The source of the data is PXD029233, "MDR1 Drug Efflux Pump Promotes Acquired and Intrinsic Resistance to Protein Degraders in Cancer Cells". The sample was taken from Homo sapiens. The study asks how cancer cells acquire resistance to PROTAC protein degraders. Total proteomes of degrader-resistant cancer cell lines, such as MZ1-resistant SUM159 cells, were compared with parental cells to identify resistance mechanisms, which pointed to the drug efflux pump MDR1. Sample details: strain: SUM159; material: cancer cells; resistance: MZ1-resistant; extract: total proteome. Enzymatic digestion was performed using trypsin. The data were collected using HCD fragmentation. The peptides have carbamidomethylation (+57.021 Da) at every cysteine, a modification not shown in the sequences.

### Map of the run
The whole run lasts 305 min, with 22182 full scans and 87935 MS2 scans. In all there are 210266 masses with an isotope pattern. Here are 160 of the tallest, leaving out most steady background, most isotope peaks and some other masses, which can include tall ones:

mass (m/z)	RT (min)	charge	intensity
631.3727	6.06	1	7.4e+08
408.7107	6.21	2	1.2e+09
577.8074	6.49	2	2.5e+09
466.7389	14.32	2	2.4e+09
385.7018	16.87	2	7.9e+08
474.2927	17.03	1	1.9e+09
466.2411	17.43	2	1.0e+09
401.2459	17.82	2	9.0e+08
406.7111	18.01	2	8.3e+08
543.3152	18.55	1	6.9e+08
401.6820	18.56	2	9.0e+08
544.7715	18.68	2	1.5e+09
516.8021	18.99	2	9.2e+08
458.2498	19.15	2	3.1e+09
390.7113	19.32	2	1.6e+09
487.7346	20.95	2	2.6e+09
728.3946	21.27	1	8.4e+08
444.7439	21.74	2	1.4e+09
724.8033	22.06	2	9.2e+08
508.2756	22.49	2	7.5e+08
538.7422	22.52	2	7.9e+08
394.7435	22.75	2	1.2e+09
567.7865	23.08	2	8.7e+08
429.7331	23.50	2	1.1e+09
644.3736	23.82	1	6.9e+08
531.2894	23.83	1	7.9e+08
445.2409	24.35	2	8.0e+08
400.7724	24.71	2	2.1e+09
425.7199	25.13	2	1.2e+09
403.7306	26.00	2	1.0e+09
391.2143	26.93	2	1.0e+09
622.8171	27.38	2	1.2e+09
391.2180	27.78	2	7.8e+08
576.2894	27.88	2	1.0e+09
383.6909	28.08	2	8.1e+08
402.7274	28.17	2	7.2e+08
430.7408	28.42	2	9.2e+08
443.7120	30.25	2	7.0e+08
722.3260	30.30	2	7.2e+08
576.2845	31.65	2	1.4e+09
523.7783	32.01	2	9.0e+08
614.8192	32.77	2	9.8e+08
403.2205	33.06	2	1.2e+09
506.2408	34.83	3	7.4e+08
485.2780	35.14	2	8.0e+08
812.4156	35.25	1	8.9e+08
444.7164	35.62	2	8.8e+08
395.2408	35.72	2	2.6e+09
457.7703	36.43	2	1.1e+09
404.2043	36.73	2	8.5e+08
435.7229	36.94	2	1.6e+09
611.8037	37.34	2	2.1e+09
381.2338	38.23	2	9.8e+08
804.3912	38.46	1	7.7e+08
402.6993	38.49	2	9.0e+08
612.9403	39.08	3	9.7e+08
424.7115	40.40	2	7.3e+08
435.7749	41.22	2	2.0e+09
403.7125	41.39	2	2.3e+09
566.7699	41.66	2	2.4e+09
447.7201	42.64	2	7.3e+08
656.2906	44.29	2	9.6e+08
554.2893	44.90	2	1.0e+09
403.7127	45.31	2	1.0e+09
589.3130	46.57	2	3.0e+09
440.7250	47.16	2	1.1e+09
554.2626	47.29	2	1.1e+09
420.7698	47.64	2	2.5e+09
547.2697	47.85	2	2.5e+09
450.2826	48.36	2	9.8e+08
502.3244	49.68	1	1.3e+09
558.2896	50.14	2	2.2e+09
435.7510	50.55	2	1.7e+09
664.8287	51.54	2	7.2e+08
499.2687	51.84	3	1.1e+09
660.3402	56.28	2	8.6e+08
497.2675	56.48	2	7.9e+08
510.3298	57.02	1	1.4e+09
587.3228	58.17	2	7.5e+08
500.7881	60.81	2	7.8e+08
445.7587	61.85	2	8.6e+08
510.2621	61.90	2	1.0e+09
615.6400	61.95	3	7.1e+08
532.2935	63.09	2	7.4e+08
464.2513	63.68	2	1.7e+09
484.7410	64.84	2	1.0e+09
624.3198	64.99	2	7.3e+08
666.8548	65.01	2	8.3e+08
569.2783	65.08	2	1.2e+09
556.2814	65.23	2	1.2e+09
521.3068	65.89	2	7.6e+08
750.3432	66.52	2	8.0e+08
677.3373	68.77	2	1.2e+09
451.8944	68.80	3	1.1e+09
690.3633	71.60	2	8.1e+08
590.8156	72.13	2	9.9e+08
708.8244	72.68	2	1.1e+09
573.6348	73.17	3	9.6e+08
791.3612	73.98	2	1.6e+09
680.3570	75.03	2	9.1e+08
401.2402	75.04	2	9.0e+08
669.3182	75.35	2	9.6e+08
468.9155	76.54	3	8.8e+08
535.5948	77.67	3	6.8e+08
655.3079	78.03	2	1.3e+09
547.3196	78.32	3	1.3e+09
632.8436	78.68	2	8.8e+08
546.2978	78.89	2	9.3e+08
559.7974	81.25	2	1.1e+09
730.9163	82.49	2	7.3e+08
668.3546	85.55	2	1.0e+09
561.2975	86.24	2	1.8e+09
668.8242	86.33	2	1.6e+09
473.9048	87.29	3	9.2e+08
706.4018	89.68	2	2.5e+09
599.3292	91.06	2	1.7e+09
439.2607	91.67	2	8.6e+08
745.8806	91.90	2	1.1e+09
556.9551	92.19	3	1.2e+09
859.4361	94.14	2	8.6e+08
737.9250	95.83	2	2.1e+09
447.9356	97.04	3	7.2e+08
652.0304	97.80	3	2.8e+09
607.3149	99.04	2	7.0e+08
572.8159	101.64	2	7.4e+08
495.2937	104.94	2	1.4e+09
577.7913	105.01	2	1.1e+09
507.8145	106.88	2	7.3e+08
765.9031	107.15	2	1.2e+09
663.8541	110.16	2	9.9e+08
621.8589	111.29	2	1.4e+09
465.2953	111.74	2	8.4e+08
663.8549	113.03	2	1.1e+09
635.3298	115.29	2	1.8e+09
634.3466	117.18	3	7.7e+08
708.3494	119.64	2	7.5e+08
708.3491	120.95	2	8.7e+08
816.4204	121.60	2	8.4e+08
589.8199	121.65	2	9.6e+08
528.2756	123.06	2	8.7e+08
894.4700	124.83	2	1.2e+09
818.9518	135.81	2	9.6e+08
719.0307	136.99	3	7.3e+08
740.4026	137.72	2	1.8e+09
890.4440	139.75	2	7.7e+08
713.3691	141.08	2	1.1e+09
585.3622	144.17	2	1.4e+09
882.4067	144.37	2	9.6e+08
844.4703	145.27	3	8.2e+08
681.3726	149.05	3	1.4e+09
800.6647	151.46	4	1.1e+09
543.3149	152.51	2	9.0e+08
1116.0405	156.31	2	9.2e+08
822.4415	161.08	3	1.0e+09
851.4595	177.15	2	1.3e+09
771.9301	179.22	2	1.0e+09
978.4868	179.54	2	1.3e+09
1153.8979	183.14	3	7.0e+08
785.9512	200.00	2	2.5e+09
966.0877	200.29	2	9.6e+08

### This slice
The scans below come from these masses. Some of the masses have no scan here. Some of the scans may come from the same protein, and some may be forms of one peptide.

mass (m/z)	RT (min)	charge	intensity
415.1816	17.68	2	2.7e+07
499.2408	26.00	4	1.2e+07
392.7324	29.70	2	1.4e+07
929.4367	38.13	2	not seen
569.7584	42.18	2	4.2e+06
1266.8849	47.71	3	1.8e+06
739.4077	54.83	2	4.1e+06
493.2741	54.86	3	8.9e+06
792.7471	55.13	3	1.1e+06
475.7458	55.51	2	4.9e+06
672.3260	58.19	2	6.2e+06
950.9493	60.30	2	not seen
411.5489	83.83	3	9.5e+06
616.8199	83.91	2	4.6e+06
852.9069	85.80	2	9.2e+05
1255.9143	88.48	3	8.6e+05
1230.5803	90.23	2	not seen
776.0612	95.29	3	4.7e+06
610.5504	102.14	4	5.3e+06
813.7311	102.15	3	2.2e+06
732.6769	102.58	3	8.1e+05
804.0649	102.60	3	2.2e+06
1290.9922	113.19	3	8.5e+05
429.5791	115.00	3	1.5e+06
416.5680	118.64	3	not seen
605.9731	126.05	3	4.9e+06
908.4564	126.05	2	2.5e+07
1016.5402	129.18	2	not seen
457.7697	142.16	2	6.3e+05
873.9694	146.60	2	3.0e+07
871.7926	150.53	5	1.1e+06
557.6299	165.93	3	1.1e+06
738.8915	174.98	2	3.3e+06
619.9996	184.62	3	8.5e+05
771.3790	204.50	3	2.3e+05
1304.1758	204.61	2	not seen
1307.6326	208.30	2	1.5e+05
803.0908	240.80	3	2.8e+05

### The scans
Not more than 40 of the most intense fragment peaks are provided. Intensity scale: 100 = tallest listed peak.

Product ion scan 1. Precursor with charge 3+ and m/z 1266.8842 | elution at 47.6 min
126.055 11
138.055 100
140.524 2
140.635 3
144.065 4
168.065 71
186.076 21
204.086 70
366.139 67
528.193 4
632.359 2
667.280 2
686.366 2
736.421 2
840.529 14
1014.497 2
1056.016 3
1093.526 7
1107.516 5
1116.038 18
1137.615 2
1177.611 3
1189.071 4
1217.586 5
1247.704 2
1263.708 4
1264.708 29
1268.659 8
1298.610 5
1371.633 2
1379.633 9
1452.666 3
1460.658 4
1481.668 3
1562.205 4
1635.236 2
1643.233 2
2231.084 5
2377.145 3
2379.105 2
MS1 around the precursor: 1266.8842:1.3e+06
Proposed peptide: no peptide assigned

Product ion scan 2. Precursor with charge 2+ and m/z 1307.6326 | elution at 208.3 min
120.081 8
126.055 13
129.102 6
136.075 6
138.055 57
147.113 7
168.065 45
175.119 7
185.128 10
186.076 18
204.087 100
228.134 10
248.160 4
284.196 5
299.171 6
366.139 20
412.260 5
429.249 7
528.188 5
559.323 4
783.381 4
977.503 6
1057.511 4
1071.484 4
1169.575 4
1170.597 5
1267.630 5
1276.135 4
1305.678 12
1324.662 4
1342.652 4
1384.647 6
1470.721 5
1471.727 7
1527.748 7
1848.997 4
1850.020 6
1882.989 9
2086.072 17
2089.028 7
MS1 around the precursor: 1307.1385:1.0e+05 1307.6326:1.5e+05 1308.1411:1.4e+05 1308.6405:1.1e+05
Proposed peptide: IAVQFGPGFSWIAN[Glycan:HexNAc2Hex2]FTK via the M+1 peak (fairly confident)
Source protein: Lysosome-associated membrane glycoprotein 2 (LAMP2, P13473)
Labelled peaks:
| m/z | ion |
|---|---|
| 120.081 | F immonium |
| 129.102 | y1-H2O |
| 138.055 | oxonium HexNAc fragment |
| 147.113 | y1 |
| 168.065 | oxonium HexNAc-2H2O |
| 185.128 | b2 |
| 186.076 | oxonium HexNAc-H2O |
| 204.087 | oxonium HexNAc |
| 228.134 | internal-VQ |
| 248.160 | y2 |
| 284.196 | b3 |
| 299.171 | internal-AVQ |
| 366.139 | oxonium HexHexNAc |
| 412.260 | b4 |
| 528.188 | oxonium Hex2HexNAc |
| 559.323 | b5 |
| 1170.597 | y10 |
| 1267.630 | y11 |
| 1324.662 | y12 |
| 1471.727 | y13 |
| 1882.989 | Y0 |
| 2086.072 | Y1 |

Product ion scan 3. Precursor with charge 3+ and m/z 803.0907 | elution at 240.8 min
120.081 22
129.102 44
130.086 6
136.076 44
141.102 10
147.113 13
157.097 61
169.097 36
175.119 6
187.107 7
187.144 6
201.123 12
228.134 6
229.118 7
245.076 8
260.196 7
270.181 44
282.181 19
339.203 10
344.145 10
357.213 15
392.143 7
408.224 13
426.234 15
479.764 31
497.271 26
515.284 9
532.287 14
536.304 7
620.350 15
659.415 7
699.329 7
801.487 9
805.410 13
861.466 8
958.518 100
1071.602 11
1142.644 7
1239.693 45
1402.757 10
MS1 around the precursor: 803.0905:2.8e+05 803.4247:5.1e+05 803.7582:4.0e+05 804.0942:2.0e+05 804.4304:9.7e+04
Proposed peptide: [Carbamyl]-LLSSAFDEVYPALPSDVQTAIK (fairly confident)
Source protein: Importin-5 (IPO5, O00410)
Labelled peaks:
| m/z | ion |
|---|---|
| 120.081 | F immonium |
| 129.102 | a1 |
| 130.086 | y1-NH3 |
| 136.076 | Y immonium |
| 141.102 | internal-PA-CO |
| 147.113 | y1 |
| 157.097 | b1 |
| 169.097 | internal-PA |
| 201.123 | internal-LS |
| 228.134 | internal-VQ |
| 229.118 | internal-EV |
| 245.076 | internal-DE |
| 260.196 | y2 |
| 270.181 | b2 |
| 282.181 | internal-PAL |
| 339.203 | b3-H2O |
| 344.145 | internal-DEV |
| 357.213 | b3 |
| 392.143 | internal-FDE |
| 426.234 | b4-H2O |
| 479.764 | y9++ |
| 497.271 | b5-H2O |
| 515.284 | b5 |
| 536.304 | y10++ |
| 620.350 | y12++ |
| 861.466 | y8 |
| 958.518 | y9 |
| 1071.602 | y10 |
| 1142.644 | y11 |
| 1239.693 | y12 |
| 1402.757 | y13 |

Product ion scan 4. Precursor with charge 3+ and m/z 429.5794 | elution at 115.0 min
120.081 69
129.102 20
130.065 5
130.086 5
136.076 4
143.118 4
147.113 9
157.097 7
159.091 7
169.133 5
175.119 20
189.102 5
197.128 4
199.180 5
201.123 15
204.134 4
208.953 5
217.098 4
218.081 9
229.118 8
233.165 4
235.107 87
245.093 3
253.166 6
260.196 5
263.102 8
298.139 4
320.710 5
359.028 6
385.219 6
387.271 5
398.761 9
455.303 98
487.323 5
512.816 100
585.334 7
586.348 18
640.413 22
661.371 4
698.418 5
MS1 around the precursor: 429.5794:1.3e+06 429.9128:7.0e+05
Proposed peptide: N[Deamidated]FDLRPGVIVR (confident)
Source protein: S-adenosylmethionine synthase isoform type-2 (MAT2A, P31153) (or a close relative)
Labelled peaks:
| m/z | ion |
|---|---|
| 120.081 | F immonium |
| 129.102 | internal-GV-CO |
| 157.097 | internal-GV |
| 175.119 | y1 |
| 201.123 | internal-DL-CO |
| 229.118 | internal-DL |
| 235.107 | a2 |
| 245.093 | b2-H2O |
| 263.102 | b2 |
| 320.710 | y6++ |
| 385.219 | internal-DLR |
| 387.271 | y3 |
| 398.761 | y7++ |
| 455.303 | y8++ |
| 512.816 | y9++ |
| 586.348 | y10++ |
| 640.413 | y6 |

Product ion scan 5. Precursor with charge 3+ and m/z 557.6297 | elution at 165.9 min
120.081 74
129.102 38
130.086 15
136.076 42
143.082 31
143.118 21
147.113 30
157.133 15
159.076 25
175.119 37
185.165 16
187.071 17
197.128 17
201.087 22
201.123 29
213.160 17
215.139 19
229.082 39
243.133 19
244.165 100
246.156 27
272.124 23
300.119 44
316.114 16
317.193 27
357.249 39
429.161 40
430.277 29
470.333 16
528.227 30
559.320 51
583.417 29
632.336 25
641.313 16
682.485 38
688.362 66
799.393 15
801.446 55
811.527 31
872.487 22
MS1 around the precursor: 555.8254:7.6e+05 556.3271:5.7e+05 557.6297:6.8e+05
Proposed peptide: AAASAELNAALEELAAR (confident)
Source protein: F-box/LRR-repeat protein 8 (FBXL8, Q96CD0)
Labelled peaks:
| m/z | ion |
|---|---|
| 143.082 | b2 |
| 175.119 | y1 |
| 246.156 | y2 |
| 317.193 | y3 |
| 430.277 | y4 |
| 559.320 | y5 |
| 688.362 | y6 |
| 799.393 | b9 |
| 801.446 | y7 |
| 872.487 | y8 |

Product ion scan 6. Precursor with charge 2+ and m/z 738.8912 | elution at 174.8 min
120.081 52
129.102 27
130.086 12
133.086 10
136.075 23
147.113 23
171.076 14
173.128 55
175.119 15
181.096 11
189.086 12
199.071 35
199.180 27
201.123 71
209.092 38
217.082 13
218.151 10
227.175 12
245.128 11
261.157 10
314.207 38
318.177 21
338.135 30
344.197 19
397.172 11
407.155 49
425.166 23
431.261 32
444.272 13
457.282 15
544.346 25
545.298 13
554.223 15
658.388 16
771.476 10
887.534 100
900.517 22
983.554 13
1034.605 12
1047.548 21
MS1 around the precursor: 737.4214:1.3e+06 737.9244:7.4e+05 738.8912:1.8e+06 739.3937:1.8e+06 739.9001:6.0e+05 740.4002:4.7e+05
Proposed peptide: EPESFPFVILGNK (confident)
Source protein: Ras-related protein Rab-9A (RAB9A, P51151)
Labelled peaks:
| m/z | ion |
|---|---|
| 120.081 | F immonium |
| 129.102 | y1-H2O |
| 130.086 | y1-NH3 |
| 147.113 | y1 |
| 209.092 | b2-H2O |
| 261.157 | y2 |
| 318.177 | y3 |
| 338.135 | b3-H2O |
| 344.197 | internal-PFV |
| 425.166 | b4-H2O |
| 431.261 | y4 |
| 444.272 | y8++ |
| 457.282 | internal-PFVI |
| 544.346 | y5 |
| 887.534 | y8 |
| 1034.605 | y9 |
Likely interfering peptide: TVLIM[Oxidation]ELINNVAK (2+, m/z 737.42): b2 201.123, y2 218.151, b3 314.207, y6 658.388, y7 771.476, y8 900.517, y9 1047.548

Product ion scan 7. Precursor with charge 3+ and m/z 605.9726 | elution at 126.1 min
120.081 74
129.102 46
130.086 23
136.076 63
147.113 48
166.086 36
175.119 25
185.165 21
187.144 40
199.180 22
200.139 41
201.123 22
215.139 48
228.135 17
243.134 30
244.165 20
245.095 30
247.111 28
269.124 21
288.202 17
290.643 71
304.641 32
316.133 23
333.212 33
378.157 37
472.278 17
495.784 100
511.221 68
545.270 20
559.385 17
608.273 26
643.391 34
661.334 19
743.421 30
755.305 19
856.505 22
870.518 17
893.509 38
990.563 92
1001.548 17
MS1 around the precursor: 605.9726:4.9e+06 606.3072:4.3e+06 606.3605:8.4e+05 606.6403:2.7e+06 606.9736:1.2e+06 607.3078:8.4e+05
Proposed peptide: VM[Oxidation]YTPM[Oxidation]APGNYLISVK (confident)
Source protein: Filamin-B (FLNB, O75369)
Labelled peaks:
| m/z | ion |
|---|---|
| 129.102 | y1-H2O |
| 130.086 | y1-NH3 |
| 136.076 | Y immonium |
| 147.113 | y1 |
| 201.123 | internal-IS |
| 215.139 | y4-NH3++ |
| 245.095 | internal-PM[Oxidation] |
| 247.111 | b2 |
| 269.124 | internal-PGN |
| 316.133 | internal-PM[Oxidation]A |
| 333.212 | y3 |
| 495.784 | y9++ |
| 511.221 | b4 |
| 545.270 | internal-PGNYL |
| 559.385 | y5 |
| 608.273 | b5 |
| 755.305 | b6 |
| 893.509 | y8 |
| 990.563 | y9 |

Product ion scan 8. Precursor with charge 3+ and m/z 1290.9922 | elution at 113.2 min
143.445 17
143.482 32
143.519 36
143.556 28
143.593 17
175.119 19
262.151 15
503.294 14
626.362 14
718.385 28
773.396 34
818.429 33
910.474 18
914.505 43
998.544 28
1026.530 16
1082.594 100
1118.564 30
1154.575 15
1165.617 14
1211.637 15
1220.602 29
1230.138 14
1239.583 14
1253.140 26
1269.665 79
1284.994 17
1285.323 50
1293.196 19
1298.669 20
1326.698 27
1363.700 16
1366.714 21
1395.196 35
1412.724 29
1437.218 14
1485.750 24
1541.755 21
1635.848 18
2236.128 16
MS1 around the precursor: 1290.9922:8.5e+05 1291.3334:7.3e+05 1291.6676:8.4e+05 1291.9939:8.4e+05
Proposed peptide: RVEIQM[Oxidation]PKPAEAPTAPSPAQTLENSEPAPVSQLQSR (fairly confident)
Source protein: Septin-9 (SEPTIN9, Q9UHD8)
Labelled peaks:
| m/z | ion |
|---|---|
| 175.119 | y1 |
| 262.151 | y2 |
| 503.294 | y4 |
| 626.362 | b5 |
| 718.385 | y6 |
| 773.396 | b6 |
| 818.429 | b15++ |
| 910.474 | b17++ |
| 914.505 | y8 |
| 998.544 | b8 |
| 1026.530 | y19++ |
| 1082.594 | y10 |
| 1118.564 | y21++ |
| 1165.617 | b22++ |
| 1211.637 | y11 |
| 1230.138 | b23++ |
| 1253.140 | y24++ |
| 1269.665 | precursor-CH4SO+++ |
| 1284.994 | precursor-H2O+++ |
| 1285.323 | precursor-NH3+++ |
| 1298.669 | y12 |
| 1366.714 | b12 |
| 1395.196 | b26++ |
| 1412.724 | y13 |
| 1437.218 | y28++ |
| 1541.755 | y14 |
| 1635.848 | b15 |
| 2236.128 | y21 |

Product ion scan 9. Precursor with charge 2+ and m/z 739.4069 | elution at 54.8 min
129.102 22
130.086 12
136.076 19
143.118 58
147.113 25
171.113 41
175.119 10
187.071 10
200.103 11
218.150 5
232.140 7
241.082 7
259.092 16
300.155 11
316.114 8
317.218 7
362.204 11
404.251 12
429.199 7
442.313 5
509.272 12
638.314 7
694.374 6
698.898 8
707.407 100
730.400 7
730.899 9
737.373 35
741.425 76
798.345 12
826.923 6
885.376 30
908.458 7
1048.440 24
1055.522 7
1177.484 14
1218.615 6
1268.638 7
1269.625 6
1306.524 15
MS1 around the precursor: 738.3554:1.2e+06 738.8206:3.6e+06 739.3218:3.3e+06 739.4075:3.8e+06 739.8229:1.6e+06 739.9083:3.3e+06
Proposed peptide: RLTVM[Oxidation]SLQESGLK (fairly confident)
Source protein: Filamin-B (FLNB, O75369)
Labelled peaks:
| m/z | ion |
|---|---|
| 129.102 | y1-H2O |
| 130.086 | y1-NH3 |
| 147.113 | y1 |
| 317.218 | y3 |
| 404.251 | y4 |
| 707.407 | precursor-CH4SO++ |
| 730.400 | precursor-H2O++ |
| 730.899 | precursor-NH3++ |
| 1218.615 | b11 |

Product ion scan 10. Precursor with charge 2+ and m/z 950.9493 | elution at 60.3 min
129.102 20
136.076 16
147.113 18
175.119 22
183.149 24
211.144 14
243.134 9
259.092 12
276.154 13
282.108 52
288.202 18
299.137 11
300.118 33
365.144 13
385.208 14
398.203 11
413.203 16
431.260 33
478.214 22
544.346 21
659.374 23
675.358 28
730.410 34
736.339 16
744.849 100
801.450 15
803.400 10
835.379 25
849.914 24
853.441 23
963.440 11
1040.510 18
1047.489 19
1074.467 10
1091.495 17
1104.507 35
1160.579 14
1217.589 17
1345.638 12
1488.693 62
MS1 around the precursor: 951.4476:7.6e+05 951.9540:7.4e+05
Proposed peptide: DSPLPSNVQQGSNVSDEK (confident)
Source protein: TBC1 domain family member 8B (TBC1D8B, Q0IIM8)
Labelled peaks:
| m/z | ion |
|---|---|
| 129.102 | y1-H2O |
| 147.113 | y1 |
| 183.149 | internal-PL-CO |
| 211.144 | internal-PL |
| 276.154 | y2 |
| 282.108 | b3-H2O |
| 299.137 | internal-PSN |
| 300.118 | b3 |
| 385.208 | a4 |
| 398.203 | internal-PSNV |
| 413.203 | b4 |
| 478.214 | y4 |
| 736.339 | y14-NH3++ |
| 744.849 | y14++ |
| 835.379 | y8 |
| 849.914 | y16++ |
| 963.440 | y9 |
| 1074.467 | y10-NH3 |
| 1091.495 | y10 |
| 1488.693 | y14 |

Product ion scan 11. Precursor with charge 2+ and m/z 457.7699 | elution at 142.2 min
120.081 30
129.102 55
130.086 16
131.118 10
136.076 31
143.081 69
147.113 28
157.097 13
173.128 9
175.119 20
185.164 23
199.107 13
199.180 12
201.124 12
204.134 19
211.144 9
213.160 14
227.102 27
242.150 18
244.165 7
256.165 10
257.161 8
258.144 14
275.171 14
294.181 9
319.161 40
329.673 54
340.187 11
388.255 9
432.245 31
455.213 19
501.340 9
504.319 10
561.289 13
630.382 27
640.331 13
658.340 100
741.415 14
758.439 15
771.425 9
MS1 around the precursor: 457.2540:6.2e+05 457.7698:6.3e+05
Proposed peptide: [Carbamyl]-LQELIQK (fairly confident)
Source protein: Importin-5 (IPO5, O00410)
Labelled peaks:
| m/z | ion |
|---|---|
| 129.102 | a1 |
| 130.086 | y1-NH3 |
| 147.113 | y1 |
| 157.097 | b1 |
| 257.161 | a2 |
| 258.144 | y2-NH3 |
| 275.171 | y2 |
| 388.255 | y3 |
| 501.340 | y4 |
| 630.382 | y5 |
| 741.415 | y6-NH3 |
| 758.439 | y6 |

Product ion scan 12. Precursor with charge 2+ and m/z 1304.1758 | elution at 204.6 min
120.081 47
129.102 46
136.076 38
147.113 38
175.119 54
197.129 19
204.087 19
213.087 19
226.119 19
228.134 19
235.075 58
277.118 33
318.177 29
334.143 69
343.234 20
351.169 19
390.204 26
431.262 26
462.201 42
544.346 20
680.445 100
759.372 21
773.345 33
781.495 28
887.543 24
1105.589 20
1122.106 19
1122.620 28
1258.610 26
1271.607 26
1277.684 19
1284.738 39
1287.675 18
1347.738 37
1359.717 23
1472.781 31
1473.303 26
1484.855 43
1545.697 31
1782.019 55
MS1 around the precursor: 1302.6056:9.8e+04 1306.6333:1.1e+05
Proposed peptide: EFIYYADVKEPESFPFVILGNK via the M+2 peak (fairly confident)
Source protein: Ras-related protein Rab-9A (RAB9A, P51151)
Labelled peaks:
| m/z | ion |
|---|---|
| 120.081 | F immonium |
| 129.102 | y1-H2O |
| 136.076 | Y immonium |
| 147.113 | y1 |
| 277.118 | b2 |
| 318.177 | y3 |
| 390.204 | b3 |
| 431.262 | y4 |
| 544.346 | y5 |
| 887.543 | y8 |
| 1258.610 | b10 |
| 1347.738 | y12 |

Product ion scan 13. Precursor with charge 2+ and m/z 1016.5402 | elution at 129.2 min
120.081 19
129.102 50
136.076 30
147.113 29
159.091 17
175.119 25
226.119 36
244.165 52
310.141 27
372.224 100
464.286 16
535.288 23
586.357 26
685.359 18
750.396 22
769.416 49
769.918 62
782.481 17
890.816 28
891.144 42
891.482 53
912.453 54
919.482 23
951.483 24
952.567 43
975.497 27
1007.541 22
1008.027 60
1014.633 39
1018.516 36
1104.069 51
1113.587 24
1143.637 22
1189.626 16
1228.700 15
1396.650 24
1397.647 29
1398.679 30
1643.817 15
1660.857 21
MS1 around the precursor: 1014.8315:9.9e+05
Proposed peptide: QRITADLLSN[Deamidated]GIDVYPQK (fairly confident)
Source protein: Septin-9 (SEPTIN9, Q9UHD8)
Labelled peaks:
| m/z | ion |
|---|---|
| 129.102 | y1-H2O |
| 136.076 | Y immonium |
| 147.113 | y1 |
| 372.224 | y3 |
| 535.288 | y4 |
| 685.359 | b6 |
| 919.482 | y8 |
| 1007.541 | precursor-H2O++ |
| 1008.027 | precursor-NH3++ |
| 1113.587 | b10 |
| 1643.817 | b15-NH3 |
| 1660.857 | b15 |

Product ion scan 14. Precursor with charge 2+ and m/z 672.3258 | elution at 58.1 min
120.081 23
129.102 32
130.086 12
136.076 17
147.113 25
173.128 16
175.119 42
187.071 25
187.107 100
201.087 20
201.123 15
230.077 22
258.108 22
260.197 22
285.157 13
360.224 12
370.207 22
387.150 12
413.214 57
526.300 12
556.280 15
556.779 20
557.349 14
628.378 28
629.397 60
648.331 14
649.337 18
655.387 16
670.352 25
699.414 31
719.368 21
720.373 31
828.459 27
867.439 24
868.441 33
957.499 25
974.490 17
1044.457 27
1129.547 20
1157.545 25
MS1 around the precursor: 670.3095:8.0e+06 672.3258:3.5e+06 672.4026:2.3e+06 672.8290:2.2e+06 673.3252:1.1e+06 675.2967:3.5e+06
Proposed peptide: ADAEEEAATRIPA (confident)
Source protein: Cytoplasmic dynein 1 intermediate chain 2 (DYNC1I2, Q13409)
Labelled peaks:
| m/z | ion |
|---|---|
| 187.071 | b2 |
| 187.107 | y2 |
| 258.108 | b3 |
| 387.150 | b4 |
| 628.378 | y6 |
| 699.414 | y7 |
| 828.459 | y8 |
| 957.499 | y9 |
| 1044.457 | b10 |
| 1129.547 | a11 |
| 1157.545 | b11 |

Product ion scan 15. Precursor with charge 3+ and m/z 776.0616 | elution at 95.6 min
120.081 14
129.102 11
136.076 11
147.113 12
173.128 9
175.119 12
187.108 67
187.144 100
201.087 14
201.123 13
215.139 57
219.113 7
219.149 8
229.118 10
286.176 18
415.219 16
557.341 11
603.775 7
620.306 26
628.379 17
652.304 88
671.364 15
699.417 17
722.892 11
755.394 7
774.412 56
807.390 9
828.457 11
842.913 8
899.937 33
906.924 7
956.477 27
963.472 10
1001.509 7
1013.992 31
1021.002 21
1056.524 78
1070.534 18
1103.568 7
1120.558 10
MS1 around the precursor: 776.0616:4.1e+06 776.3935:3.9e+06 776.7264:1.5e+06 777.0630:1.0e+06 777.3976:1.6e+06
Against scan 14, this peptide measures about 982.53 Da heavier. Shared peaks include scan 14's y2, y6, y7 and y8.
Proposed peptide: TLAEINANRADAEEEAATRIPA (confident)
Source protein: Cytoplasmic dynein 1 intermediate chain 2 (DYNC1I2, Q13409)
Labelled peaks:
| m/z | ion |
|---|---|
| 187.108 | y2 |
| 187.144 | a2 |
| 201.087 | internal-AE |
| 215.139 | b2 |
| 286.176 | b3 |
| 415.219 | b4 |
| 557.341 | y5 |
| 628.379 | y6 |
| 699.417 | y7 |
| 807.390 | y15++ |
| 828.457 | y8 |
| 842.913 | y16++ |
| 899.937 | y17++ |
| 956.477 | y18++ |
| 1013.992 | b19++ |
| 1021.002 | y19++ |
| 1056.524 | y20++ |
| 1070.534 | b20++ |

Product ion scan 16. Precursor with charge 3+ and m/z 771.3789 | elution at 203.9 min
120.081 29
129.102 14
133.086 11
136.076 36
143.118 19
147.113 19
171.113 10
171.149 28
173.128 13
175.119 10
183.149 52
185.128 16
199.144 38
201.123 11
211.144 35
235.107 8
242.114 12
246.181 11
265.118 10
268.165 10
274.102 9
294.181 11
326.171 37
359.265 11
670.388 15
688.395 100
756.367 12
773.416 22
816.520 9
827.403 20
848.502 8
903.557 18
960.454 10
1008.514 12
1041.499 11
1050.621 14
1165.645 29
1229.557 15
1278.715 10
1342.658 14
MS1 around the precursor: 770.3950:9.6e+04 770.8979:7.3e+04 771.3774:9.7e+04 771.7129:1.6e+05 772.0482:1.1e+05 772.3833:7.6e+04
Proposed peptide: DGTYAVTYVPLTAGM[Oxidation]YTLTMK (tentative); or DGTYAVTYVPLTAGMYTLTM[Oxidation]K (doubtful)
Source protein: Filamin-B (FLNB, O75369), if the peptide is right
Labelled peaks, taking the likeliest candidate:
| m/z | ion |
|---|---|
| 129.102 | y1-H2O |
| 136.076 | Y immonium |
| 147.113 | y1 |
| 274.102 | b3 |
| 960.454 | y8 |
| 1342.658 | y12 |

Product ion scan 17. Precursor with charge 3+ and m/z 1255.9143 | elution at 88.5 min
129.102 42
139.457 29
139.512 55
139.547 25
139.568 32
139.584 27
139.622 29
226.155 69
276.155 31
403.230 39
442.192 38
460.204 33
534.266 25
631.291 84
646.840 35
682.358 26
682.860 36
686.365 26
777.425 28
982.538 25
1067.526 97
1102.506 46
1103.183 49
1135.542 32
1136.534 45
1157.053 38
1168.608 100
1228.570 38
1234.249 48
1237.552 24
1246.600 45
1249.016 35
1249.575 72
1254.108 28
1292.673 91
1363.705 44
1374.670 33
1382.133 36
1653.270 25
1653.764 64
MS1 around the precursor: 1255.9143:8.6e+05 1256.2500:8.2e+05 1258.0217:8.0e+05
Proposed peptide: ETQTPVM[Oxidation]AQPKEDEEEDDDVVAPKPPIEPEEEK via the M+1 peak (tentative)
Source protein: Cytoplasmic dynein 1 intermediate chain 2 (DYNC1I2, Q13409), if the peptide is right
Labelled peaks:
| m/z | ion |
|---|---|
| 129.102 | y1-H2O |
| 276.155 | y2 |
| 442.192 | b4-H2O |
| 460.204 | b4 |
| 534.266 | y9++ |
| 631.291 | y5 |
| 646.840 | y11++ |
| 682.358 | y12++ |
| 682.860 | y12++ isotope |
| 1067.526 | y9 |
| 1234.249 | precursor-CH4SO+++ |
| 1249.575 | precursor-H2O+++ |
| 1292.673 | y11 |
| 1363.705 | y12 |
| 1382.133 | y24++ |
| 1653.270 | y29++ |
| 1653.764 | y29++ isotope |

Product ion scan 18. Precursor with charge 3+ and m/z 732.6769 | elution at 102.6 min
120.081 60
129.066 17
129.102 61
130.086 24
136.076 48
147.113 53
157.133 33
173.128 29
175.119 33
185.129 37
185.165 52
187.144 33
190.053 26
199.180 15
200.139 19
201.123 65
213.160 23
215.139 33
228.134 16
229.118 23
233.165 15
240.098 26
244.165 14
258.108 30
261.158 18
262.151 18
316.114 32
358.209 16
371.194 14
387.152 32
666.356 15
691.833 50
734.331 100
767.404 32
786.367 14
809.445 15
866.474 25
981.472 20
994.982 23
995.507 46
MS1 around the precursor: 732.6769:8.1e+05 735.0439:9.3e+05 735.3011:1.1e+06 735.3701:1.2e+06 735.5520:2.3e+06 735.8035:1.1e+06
Proposed peptide: not identified

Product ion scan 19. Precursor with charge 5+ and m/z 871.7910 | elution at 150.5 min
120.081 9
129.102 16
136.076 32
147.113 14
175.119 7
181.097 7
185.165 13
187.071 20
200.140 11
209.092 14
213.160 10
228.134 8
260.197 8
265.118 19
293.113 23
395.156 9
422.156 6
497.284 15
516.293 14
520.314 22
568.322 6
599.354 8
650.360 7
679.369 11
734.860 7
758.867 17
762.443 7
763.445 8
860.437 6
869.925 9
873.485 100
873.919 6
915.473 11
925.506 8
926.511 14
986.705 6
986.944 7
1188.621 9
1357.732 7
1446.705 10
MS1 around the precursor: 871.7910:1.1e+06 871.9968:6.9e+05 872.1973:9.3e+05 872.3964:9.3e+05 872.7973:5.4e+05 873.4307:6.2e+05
Proposed peptide: EPGEYAVHIM[Oxidation]CDDEDIKDSPYM[Oxidation]AFIHPATGGYNPDLVR (tentative)
Source protein: Filamin-B (FLNB, O75369), if the peptide is right
Labelled peaks:
| m/z | ion |
|---|---|
| 120.081 | F immonium |
| 136.076 | Y immonium |
| 175.119 | y1 |
| 209.092 | b2-H2O |
| 395.156 | b4-H2O |
| 599.354 | y5 |
| 915.473 | y8-H2O |

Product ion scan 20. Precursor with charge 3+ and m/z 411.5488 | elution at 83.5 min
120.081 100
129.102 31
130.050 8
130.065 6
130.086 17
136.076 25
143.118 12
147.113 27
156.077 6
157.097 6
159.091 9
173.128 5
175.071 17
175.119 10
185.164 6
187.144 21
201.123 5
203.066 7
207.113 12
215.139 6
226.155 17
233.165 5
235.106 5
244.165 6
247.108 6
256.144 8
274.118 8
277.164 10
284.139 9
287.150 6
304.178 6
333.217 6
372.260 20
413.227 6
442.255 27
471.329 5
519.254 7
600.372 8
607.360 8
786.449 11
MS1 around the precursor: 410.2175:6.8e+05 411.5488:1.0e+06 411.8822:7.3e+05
Proposed peptide: DSFPWEVPKK (confident)
Source protein: S-adenosylmethionine synthase isoform type-2 (MAT2A, P31153)
Labelled peaks:
| m/z | ion |
|---|---|
| 120.081 | F immonium |
| 129.102 | y1-H2O |
| 130.086 | y1-NH3 |
| 147.113 | y1 |
| 159.091 | W immonium |
| 175.071 | a2 |
| 203.066 | b2 |
| 207.113 | internal-SF-CO |
| 226.155 | internal-PK |
| 235.106 | internal-SF |
| 256.144 | internal-PW-CO |
| 284.139 | internal-PW |
| 372.260 | y3 |
| 442.255 | y7++ |
| 471.329 | y4 |
| 600.372 | y5 |
| 786.449 | y6 |

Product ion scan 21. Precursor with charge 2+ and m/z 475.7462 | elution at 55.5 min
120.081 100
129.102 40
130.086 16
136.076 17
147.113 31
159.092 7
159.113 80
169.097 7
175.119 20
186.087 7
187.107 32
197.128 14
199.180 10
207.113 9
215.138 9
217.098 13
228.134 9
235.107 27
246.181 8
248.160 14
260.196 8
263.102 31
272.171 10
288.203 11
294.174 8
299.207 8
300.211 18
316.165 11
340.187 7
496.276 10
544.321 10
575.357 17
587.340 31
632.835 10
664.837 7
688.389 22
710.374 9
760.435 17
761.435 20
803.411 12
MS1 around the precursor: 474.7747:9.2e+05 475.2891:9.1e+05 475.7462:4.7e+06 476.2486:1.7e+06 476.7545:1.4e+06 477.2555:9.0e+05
Proposed peptide: FDTPLETK (confident)
Source protein: Lysosomal alpha-mannosidase (MAN2B1, O00754)
Labelled peaks:
| m/z | ion |
|---|---|
| 120.081 | F immonium |
| 129.102 | y1-H2O |
| 130.086 | y1-NH3 |
| 147.113 | y1 |
| 235.107 | a2 |
| 248.160 | y2 |
| 263.102 | b2 |
| 294.174 | y5++ |
| 340.187 | internal-PLE |
| 587.340 | y5 |
| 688.389 | y6 |
| 803.411 | y7 |

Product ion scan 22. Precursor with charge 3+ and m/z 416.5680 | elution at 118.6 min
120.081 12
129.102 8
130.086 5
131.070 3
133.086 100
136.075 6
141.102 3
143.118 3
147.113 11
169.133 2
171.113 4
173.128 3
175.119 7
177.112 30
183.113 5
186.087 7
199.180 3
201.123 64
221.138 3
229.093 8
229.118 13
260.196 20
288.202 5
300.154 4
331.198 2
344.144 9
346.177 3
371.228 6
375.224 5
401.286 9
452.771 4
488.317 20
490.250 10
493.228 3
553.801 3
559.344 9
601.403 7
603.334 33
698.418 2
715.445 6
Proposed peptide: YSLEPVAVELK (confident)
Source protein: Phosphoglycerate kinase 1 (PGK1, P00558)
Labelled peaks:
| m/z | ion |
|---|---|
| 129.102 | y1-H2O |
| 130.086 | y1-NH3 |
| 136.075 | Y immonium |
| 147.113 | y1 |
| 260.196 | y2 |
| 346.177 | b3-H2O |
| 371.228 | y3-H2O |
| 493.228 | b4 |
| 559.344 | y5 |

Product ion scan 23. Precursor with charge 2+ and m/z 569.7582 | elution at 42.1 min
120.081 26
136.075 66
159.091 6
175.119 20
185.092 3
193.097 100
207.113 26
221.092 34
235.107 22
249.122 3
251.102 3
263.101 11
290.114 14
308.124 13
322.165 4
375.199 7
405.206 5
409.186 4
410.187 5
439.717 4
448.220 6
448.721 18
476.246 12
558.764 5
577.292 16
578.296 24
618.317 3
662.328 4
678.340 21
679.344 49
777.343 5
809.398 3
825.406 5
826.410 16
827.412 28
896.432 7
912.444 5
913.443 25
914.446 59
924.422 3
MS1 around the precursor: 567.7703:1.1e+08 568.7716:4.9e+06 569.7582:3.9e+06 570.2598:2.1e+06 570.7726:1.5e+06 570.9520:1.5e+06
Proposed peptide: FDVDNGTSAGR (fairly confident)
Source protein: 3',5'-cyclic-AMP phosphodiesterase 4D (PDE4D, Q08499)
Labelled peaks:
| m/z | ion |
|---|---|
| 120.081 | F immonium |
| 175.119 | y1 |
| 235.107 | a2 |
| 263.101 | b2 |
| 662.328 | y7 |
| 777.343 | y8 |

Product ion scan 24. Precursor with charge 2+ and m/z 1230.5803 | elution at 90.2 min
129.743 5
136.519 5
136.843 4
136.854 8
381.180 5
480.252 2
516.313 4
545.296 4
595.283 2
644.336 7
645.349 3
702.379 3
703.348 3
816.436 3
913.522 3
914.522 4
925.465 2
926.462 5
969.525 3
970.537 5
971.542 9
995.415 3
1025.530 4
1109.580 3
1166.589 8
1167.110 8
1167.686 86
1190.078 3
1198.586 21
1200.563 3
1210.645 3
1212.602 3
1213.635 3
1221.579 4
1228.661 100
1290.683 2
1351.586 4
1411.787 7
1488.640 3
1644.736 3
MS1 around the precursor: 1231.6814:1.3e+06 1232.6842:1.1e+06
Proposed peptide: AGSNM[Oxidation]LLIGVHGPTTPCEEVSM[Oxidation]K (fairly confident)
Source protein: Filamin-B (FLNB, O75369)
Labelled peaks:
| m/z | ion |
|---|---|
| 381.180 | y3 |
| 480.252 | y4 |
| 545.296 | y5-CH4SO |
| 703.348 | b7 |
| 816.436 | b8 |
| 995.415 | y8 |
| 1109.580 | b11 |
| 1166.589 | b12 |
| 1198.586 | precursor-CH4SO++ |
| 1221.579 | precursor-H2O++ |
| 1351.586 | y12 |
| 1488.640 | y13 |
| 1644.736 | y15 |

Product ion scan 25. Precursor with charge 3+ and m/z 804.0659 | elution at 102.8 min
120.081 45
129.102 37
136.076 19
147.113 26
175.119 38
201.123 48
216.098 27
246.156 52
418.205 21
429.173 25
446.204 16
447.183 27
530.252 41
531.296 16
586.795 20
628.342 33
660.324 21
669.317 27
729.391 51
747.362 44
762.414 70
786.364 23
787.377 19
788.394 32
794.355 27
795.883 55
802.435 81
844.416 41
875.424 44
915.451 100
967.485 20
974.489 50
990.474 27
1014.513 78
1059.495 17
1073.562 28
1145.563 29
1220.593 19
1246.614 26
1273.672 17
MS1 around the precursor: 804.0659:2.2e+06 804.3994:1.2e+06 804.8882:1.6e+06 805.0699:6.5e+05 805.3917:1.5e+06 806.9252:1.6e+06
Proposed peptide: NGNHVANSPVSIM[Oxidation]VVQSEIGDAR (confident)
Source protein: Filamin-B (FLNB, O75369)
Labelled peaks:
| m/z | ion |
|---|---|
| 175.119 | y1 |
| 246.156 | y2 |
| 418.205 | y4 |
| 446.204 | b9++ |
| 530.252 | b11-H2O++ |
| 586.795 | b12-H2O++ |
| 660.324 | y6 |
| 669.317 | b13++ |
| 747.362 | y7 |
| 794.355 | b8 |
| 875.424 | y8 |
| 974.489 | y9 |
| 990.474 | b10 |
| 1059.495 | b11-H2O |
| 1073.562 | y10 |
| 1220.593 | y11 |
Likely interfering peptide: QSFTMVADTPENLR (2+, m/z 804.89): b2 216.098, y5 628.342, y6 729.391, y7 844.416, y8 915.451, y10 1145.563, y11 1246.614

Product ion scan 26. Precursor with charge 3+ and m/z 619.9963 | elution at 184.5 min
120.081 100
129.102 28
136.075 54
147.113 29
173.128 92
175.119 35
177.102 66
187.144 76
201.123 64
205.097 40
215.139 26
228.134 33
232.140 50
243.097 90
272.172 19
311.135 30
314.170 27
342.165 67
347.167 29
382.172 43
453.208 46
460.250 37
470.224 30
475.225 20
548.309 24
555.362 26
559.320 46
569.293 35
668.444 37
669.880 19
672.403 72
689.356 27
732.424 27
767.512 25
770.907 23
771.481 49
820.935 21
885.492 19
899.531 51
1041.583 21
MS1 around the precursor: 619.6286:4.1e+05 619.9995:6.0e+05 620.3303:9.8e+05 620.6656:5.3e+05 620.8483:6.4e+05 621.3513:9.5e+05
Proposed peptide: GFLSDTPVGVAHFILER (fairly confident)
Source protein: IQ motif and SEC7 domain-containing protein 2 (IQSEC2, Q5JU85)
Labelled peaks:
| m/z | ion |
|---|---|
| 120.081 | F immonium |
| 175.119 | y1 |
| 177.102 | a2 |
| 205.097 | b2 |
| 669.880 | y12++ |
| 770.907 | y14++ |
| 885.492 | y7 |
| 1041.583 | y9 |

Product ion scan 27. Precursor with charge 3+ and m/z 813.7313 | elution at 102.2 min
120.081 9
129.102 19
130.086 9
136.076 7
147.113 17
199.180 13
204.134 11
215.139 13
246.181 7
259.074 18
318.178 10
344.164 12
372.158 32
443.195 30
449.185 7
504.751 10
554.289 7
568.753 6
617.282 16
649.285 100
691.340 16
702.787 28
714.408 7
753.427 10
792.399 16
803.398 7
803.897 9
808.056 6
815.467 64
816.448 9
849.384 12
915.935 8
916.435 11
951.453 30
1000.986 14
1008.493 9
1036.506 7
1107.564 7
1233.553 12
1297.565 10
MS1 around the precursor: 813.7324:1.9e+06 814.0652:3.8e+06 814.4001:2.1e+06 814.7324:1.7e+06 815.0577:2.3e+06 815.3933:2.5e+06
Proposed peptide: FREM[Oxidation]IPFAVVGSDHEYQVNGK (fairly confident)
Source protein: Septin-9 (SEPTIN9, Q9UHD8)
Labelled peaks:
| m/z | ion |
|---|---|
| 120.081 | F immonium |
| 129.102 | y1-H2O |
| 130.086 | y1-NH3 |
| 136.076 | Y immonium |
| 147.113 | y1 |
| 204.134 | y2 |
| 318.178 | y3 |
| 504.751 | b8++ |
| 554.289 | b9++ |
| 617.282 | y11++ |
| 691.340 | y6-NH3 |
| 792.399 | precursor-CH4SO+++ |
| 808.056 | precursor-NH3+++ |
| 1008.493 | b8 |
| 1107.564 | b9 |
| 1233.553 | y11 |

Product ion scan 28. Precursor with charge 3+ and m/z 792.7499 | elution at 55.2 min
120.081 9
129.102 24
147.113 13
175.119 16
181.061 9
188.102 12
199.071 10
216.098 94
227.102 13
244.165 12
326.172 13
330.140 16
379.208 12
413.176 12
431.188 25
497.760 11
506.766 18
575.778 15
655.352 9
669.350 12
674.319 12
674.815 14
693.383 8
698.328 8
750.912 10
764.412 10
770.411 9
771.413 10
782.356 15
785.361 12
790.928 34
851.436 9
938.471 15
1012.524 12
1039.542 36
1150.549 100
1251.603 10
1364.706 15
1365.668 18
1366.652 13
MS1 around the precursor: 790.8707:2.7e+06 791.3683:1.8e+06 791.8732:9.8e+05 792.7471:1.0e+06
Proposed peptide: RM[Oxidation]EPPASKVPEVPTAPATDAAPK (fairly confident)
Source protein: Septin-9 (SEPTIN9, Q9UHD8)
Labelled peaks:
| m/z | ion |
|---|---|
| 129.102 | y1-H2O |
| 147.113 | y1 |
| 244.165 | y2 |
| 326.172 | internal-VPE |
| 497.760 | b9-H2O++ |
| 506.766 | b9++ |
| 669.350 | b12++ |
| 698.328 | b6 |
| 770.411 | y8 |
| 771.413 | precursor-CH4SO+++ |
| 785.361 | b7 |
| 1012.524 | b9 |
| 1039.542 | y11 |
| 1364.706 | y14 |

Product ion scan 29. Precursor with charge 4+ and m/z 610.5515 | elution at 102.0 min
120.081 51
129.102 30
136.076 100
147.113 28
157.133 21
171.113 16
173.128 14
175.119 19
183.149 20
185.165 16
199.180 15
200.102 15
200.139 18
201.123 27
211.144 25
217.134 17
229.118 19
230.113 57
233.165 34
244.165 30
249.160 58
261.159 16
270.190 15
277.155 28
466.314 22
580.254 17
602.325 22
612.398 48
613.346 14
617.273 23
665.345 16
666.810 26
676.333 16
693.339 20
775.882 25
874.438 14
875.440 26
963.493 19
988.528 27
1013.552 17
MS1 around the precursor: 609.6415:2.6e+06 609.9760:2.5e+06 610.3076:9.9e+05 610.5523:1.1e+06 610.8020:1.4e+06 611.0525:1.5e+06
Proposed peptide: FREM[Oxidation]IPFAVVGSDHEYQVNGK (fairly confident)
Source protein: Septin-9 (SEPTIN9, Q9UHD8)
Labelled peaks:
| m/z | ion |
|---|---|
| 120.081 | F immonium |
| 129.102 | y1-H2O |
| 136.076 | Y immonium |
| 147.113 | y1 |
| 580.254 | b4 |
| 617.273 | y11++ |
| 665.345 | a5 |
| 666.810 | y12++ |
| 693.339 | b5 |

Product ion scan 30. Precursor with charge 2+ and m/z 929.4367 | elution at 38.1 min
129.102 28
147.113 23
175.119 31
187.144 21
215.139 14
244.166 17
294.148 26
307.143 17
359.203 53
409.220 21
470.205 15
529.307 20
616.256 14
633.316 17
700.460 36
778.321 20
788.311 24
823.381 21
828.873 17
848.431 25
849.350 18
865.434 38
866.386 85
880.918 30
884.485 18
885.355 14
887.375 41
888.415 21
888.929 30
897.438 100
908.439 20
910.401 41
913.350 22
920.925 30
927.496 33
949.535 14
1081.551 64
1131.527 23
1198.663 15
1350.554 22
Proposed peptide: NM[Oxidation]M[Oxidation]NHSQVGQGIGIPSR (fairly confident)
Source protein: CCR4-NOT transcription complex subunit 2 (CNOT2, Q9NZN8)
Labelled peaks:
| m/z | ion |
|---|---|
| 175.119 | y1 |
| 359.203 | y3 |
| 529.307 | y5 |
| 884.485 | y9 |
| 897.438 | precursor-CH4SO++ |
| 920.925 | precursor-NH3++ |

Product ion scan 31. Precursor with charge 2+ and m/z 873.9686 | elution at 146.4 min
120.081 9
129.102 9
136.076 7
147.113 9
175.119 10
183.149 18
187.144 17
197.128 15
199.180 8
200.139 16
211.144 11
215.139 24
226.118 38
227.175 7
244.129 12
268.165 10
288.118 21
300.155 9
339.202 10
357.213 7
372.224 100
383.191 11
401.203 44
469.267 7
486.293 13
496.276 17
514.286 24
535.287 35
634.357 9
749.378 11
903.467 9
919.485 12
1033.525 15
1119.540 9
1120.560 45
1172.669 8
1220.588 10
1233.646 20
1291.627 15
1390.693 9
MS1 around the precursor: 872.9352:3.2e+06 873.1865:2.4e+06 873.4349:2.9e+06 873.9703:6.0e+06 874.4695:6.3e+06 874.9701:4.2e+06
Compared with scan 13, this peptide measures about 285.14 Da lighter. The peaks in common include that scan's y1, y3, y4 and y8.
Proposed peptide: ITADLLSNGIDVYPQK (confident)
Source protein: Septin-9 (SEPTIN9, Q9UHD8)
Labelled peaks:
| m/z | ion |
|---|---|
| 129.102 | y1-H2O |
| 136.076 | Y immonium |
| 147.113 | y1 |
| 187.144 | a2 |
| 197.128 | b2-H2O |
| 199.180 | internal-LL-CO |
| 215.139 | b2 |
| 226.118 | internal-PQ |
| 227.175 | internal-LL |
| 268.165 | b3-H2O |
| 288.118 | internal-TAD |
| 300.155 | internal-ADL |
| 372.224 | y3 |
| 383.191 | b4-H2O |
| 401.203 | b4 |
| 486.293 | a5 |
| 496.276 | b5-H2O |
| 514.286 | b5 |
| 535.287 | y4 |
| 634.357 | y5 |
| 749.378 | y6 |
| 919.485 | y8 |
| 1033.525 | y9 |
| 1120.560 | y10 |
| 1233.646 | y11 |

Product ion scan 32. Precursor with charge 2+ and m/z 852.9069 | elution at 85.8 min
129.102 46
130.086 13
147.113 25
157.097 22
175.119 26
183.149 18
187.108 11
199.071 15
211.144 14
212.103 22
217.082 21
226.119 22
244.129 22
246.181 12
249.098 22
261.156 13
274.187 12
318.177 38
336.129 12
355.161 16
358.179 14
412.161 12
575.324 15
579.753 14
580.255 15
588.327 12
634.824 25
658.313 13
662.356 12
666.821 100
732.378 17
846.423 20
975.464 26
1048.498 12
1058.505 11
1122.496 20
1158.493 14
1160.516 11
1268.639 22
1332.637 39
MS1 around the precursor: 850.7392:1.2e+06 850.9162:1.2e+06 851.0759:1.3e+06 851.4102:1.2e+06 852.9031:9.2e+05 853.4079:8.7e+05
Proposed peptide: GVSEPLM[Oxidation]ENGSGAWVR (confident)
Source protein: Lysosomal alpha-mannosidase (MAN2B1, O00754)
Labelled peaks:
| m/z | ion |
|---|---|
| 129.102 | a2 |
| 157.097 | b2 |
| 175.119 | y1 |
| 183.149 | internal-PL-CO |
| 187.108 | internal-VS |
| 199.071 | internal-SE-H2O |
| 211.144 | internal-PL |
| 217.082 | internal-SE |
| 226.119 | b3-H2O |
| 244.129 | b3 |
| 274.187 | y2 |
| 355.161 | b4-H2O |
| 358.179 | internal-PLM[Oxidation] |
| 588.327 | y5 |
| 634.824 | y12-CH4SO++ |
| 658.313 | y12-NH3++ |
| 666.821 | y12++ |
| 732.378 | y7 |
| 846.423 | y8 |
| 975.464 | y9 |
| 1058.505 | y10-CH4SO |
| 1122.496 | y10 |
| 1268.639 | y12-CH4SO |
| 1332.637 | y12 |

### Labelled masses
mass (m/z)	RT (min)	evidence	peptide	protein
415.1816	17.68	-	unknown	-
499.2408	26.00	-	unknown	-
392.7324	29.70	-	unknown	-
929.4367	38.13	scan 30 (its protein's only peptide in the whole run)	NM[Oxidation]M[Oxidation]NHSQVGQGIGIPSR	CNOT2 (rests on one peptide)
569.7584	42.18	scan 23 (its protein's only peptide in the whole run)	FDVDNGTSAGR	PDE4D (rests on one peptide)
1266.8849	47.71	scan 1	unknown	-
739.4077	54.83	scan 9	RLTVM[Oxidation]SLQESGLK	FLNB
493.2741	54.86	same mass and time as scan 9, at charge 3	RLTVM[Oxidation]SLQESGLK	FLNB
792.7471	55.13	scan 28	RM[Oxidation]EPPASKVPEVPTAPATDAAPK	SEPTIN9
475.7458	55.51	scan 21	FDTPLETK	MAN2B1
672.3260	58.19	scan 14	ADAEEEAATRIPA	DYNC1I2
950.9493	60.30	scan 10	DSPLPSNVQQGSNVSDEK	TBC1D8B
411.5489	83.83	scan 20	DSFPWEVPKK	MAT2A
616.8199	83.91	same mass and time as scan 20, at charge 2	DSFPWEVPKK	MAT2A
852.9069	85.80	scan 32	GVSEPLM[Oxidation]ENGSGAWVR	MAN2B1
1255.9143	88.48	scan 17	ETQTPVM[Oxidation]AQPKEDEEEDDDVVAPKPPIEPEEEK via the M+1 peak (uncertain)	DYNC1I2, if the peptide is right
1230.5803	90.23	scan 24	AGSNM[Oxidation]LLIGVHGPTTPCEEVSM[Oxidation]K	FLNB
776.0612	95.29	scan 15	TLAEINANRADAEEEAATRIPA	DYNC1I2
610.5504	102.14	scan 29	FREM[Oxidation]IPFAVVGSDHEYQVNGK	SEPTIN9
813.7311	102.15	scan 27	FREM[Oxidation]IPFAVVGSDHEYQVNGK	SEPTIN9
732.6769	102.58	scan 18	unknown	-
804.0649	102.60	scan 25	NGNHVANSPVSIM[Oxidation]VVQSEIGDAR	FLNB
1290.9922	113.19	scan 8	RVEIQM[Oxidation]PKPAEAPTAPSPAQTLENSEPAPVSQLQSR	SEPTIN9
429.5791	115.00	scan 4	N[Deamidated]FDLRPGVIVR	MAT2A (or a close relative)
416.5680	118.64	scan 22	YSLEPVAVELK	PGK1
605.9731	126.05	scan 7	VM[Oxidation]YTPM[Oxidation]APGNYLISVK	FLNB
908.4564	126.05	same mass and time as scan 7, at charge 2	VM[Oxidation]YTPM[Oxidation]APGNYLISVK	FLNB
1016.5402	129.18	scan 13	QRITADLLSN[Deamidated]GIDVYPQK	SEPTIN9
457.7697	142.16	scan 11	[Carbamyl]-LQELIQK	IPO5
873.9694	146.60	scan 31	ITADLLSNGIDVYPQK	SEPTIN9
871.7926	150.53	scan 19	EPGEYAVHIM[Oxidation]CDDEDIKDSPYM[Oxidation]AFIHPATGGYNPDLVR (uncertain)	FLNB, if the peptide is right
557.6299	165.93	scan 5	AAASAELNAALEELAAR	FBXL8
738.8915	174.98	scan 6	EPESFPFVILGNK	RAB9A
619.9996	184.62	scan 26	GFLSDTPVGVAHFILER	IQSEC2
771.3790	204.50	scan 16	DGTYAVTYVPLTAGM[Oxidation]YTLTMK (only a guess)	FLNB, if the peptide is right
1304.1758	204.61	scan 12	EFIYYADVKEPESFPFVILGNK via the M+2 peak	RAB9A
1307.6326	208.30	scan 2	IAVQFGPGFSWIAN[Glycan:HexNAc2Hex2]FTK via the M+1 peak	LAMP2
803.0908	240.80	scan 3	[Carbamyl]-LLSSAFDEVYPALPSDVQTAIK	IPO5

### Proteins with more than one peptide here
- Scans 3 and 11: 2 peptides of Importin-5 (IPO5, O00410). These scans cover residues 69-90 and 497-503 of its 1097 residues.
- Scans 4 and 20: 2 peptides of S-adenosylmethionine synthase isoform type-2 (MAT2A, P31153). These scans cover residues 352-362 and 383-392 of its 395 residues. 1 of the peptides could also come from a close relative.
- Scans 6 and 12: 2 peptides of Ras-related protein Rab-9A (RAB9A, P51151). These scans cover residues 104-125 of its 201 residues.
- Scans 7, 9, 24 and 25: 4 peptides of Filamin-B (FLNB, O75369). These scans cover residues 1981-2003, 2289-2301, 2440-2455 and 2540-2562 of its 2602 residues. Scans 16 and 19 may belong here too.
- Scans 8, 13, 27, 28, 29 and 31: 5 peptides of Septin-9 (SEPTIN9, Q9UHD8). These scans cover residues 164-222, 459-476 and 491-511 of its 586 residues.
- Scans 14 and 15: 2 peptides of Cytoplasmic dynein 1 intermediate chain 2 (DYNC1I2, Q13409). These scans cover residues 617-638 of its 638 residues. Scan 17 may belong here too.
- Scans 21 and 32: 2 peptides of Lysosomal alpha-mannosidase (MAN2B1, O00754). These scans cover residues 733-740 and 824-839 of its 1011 residues.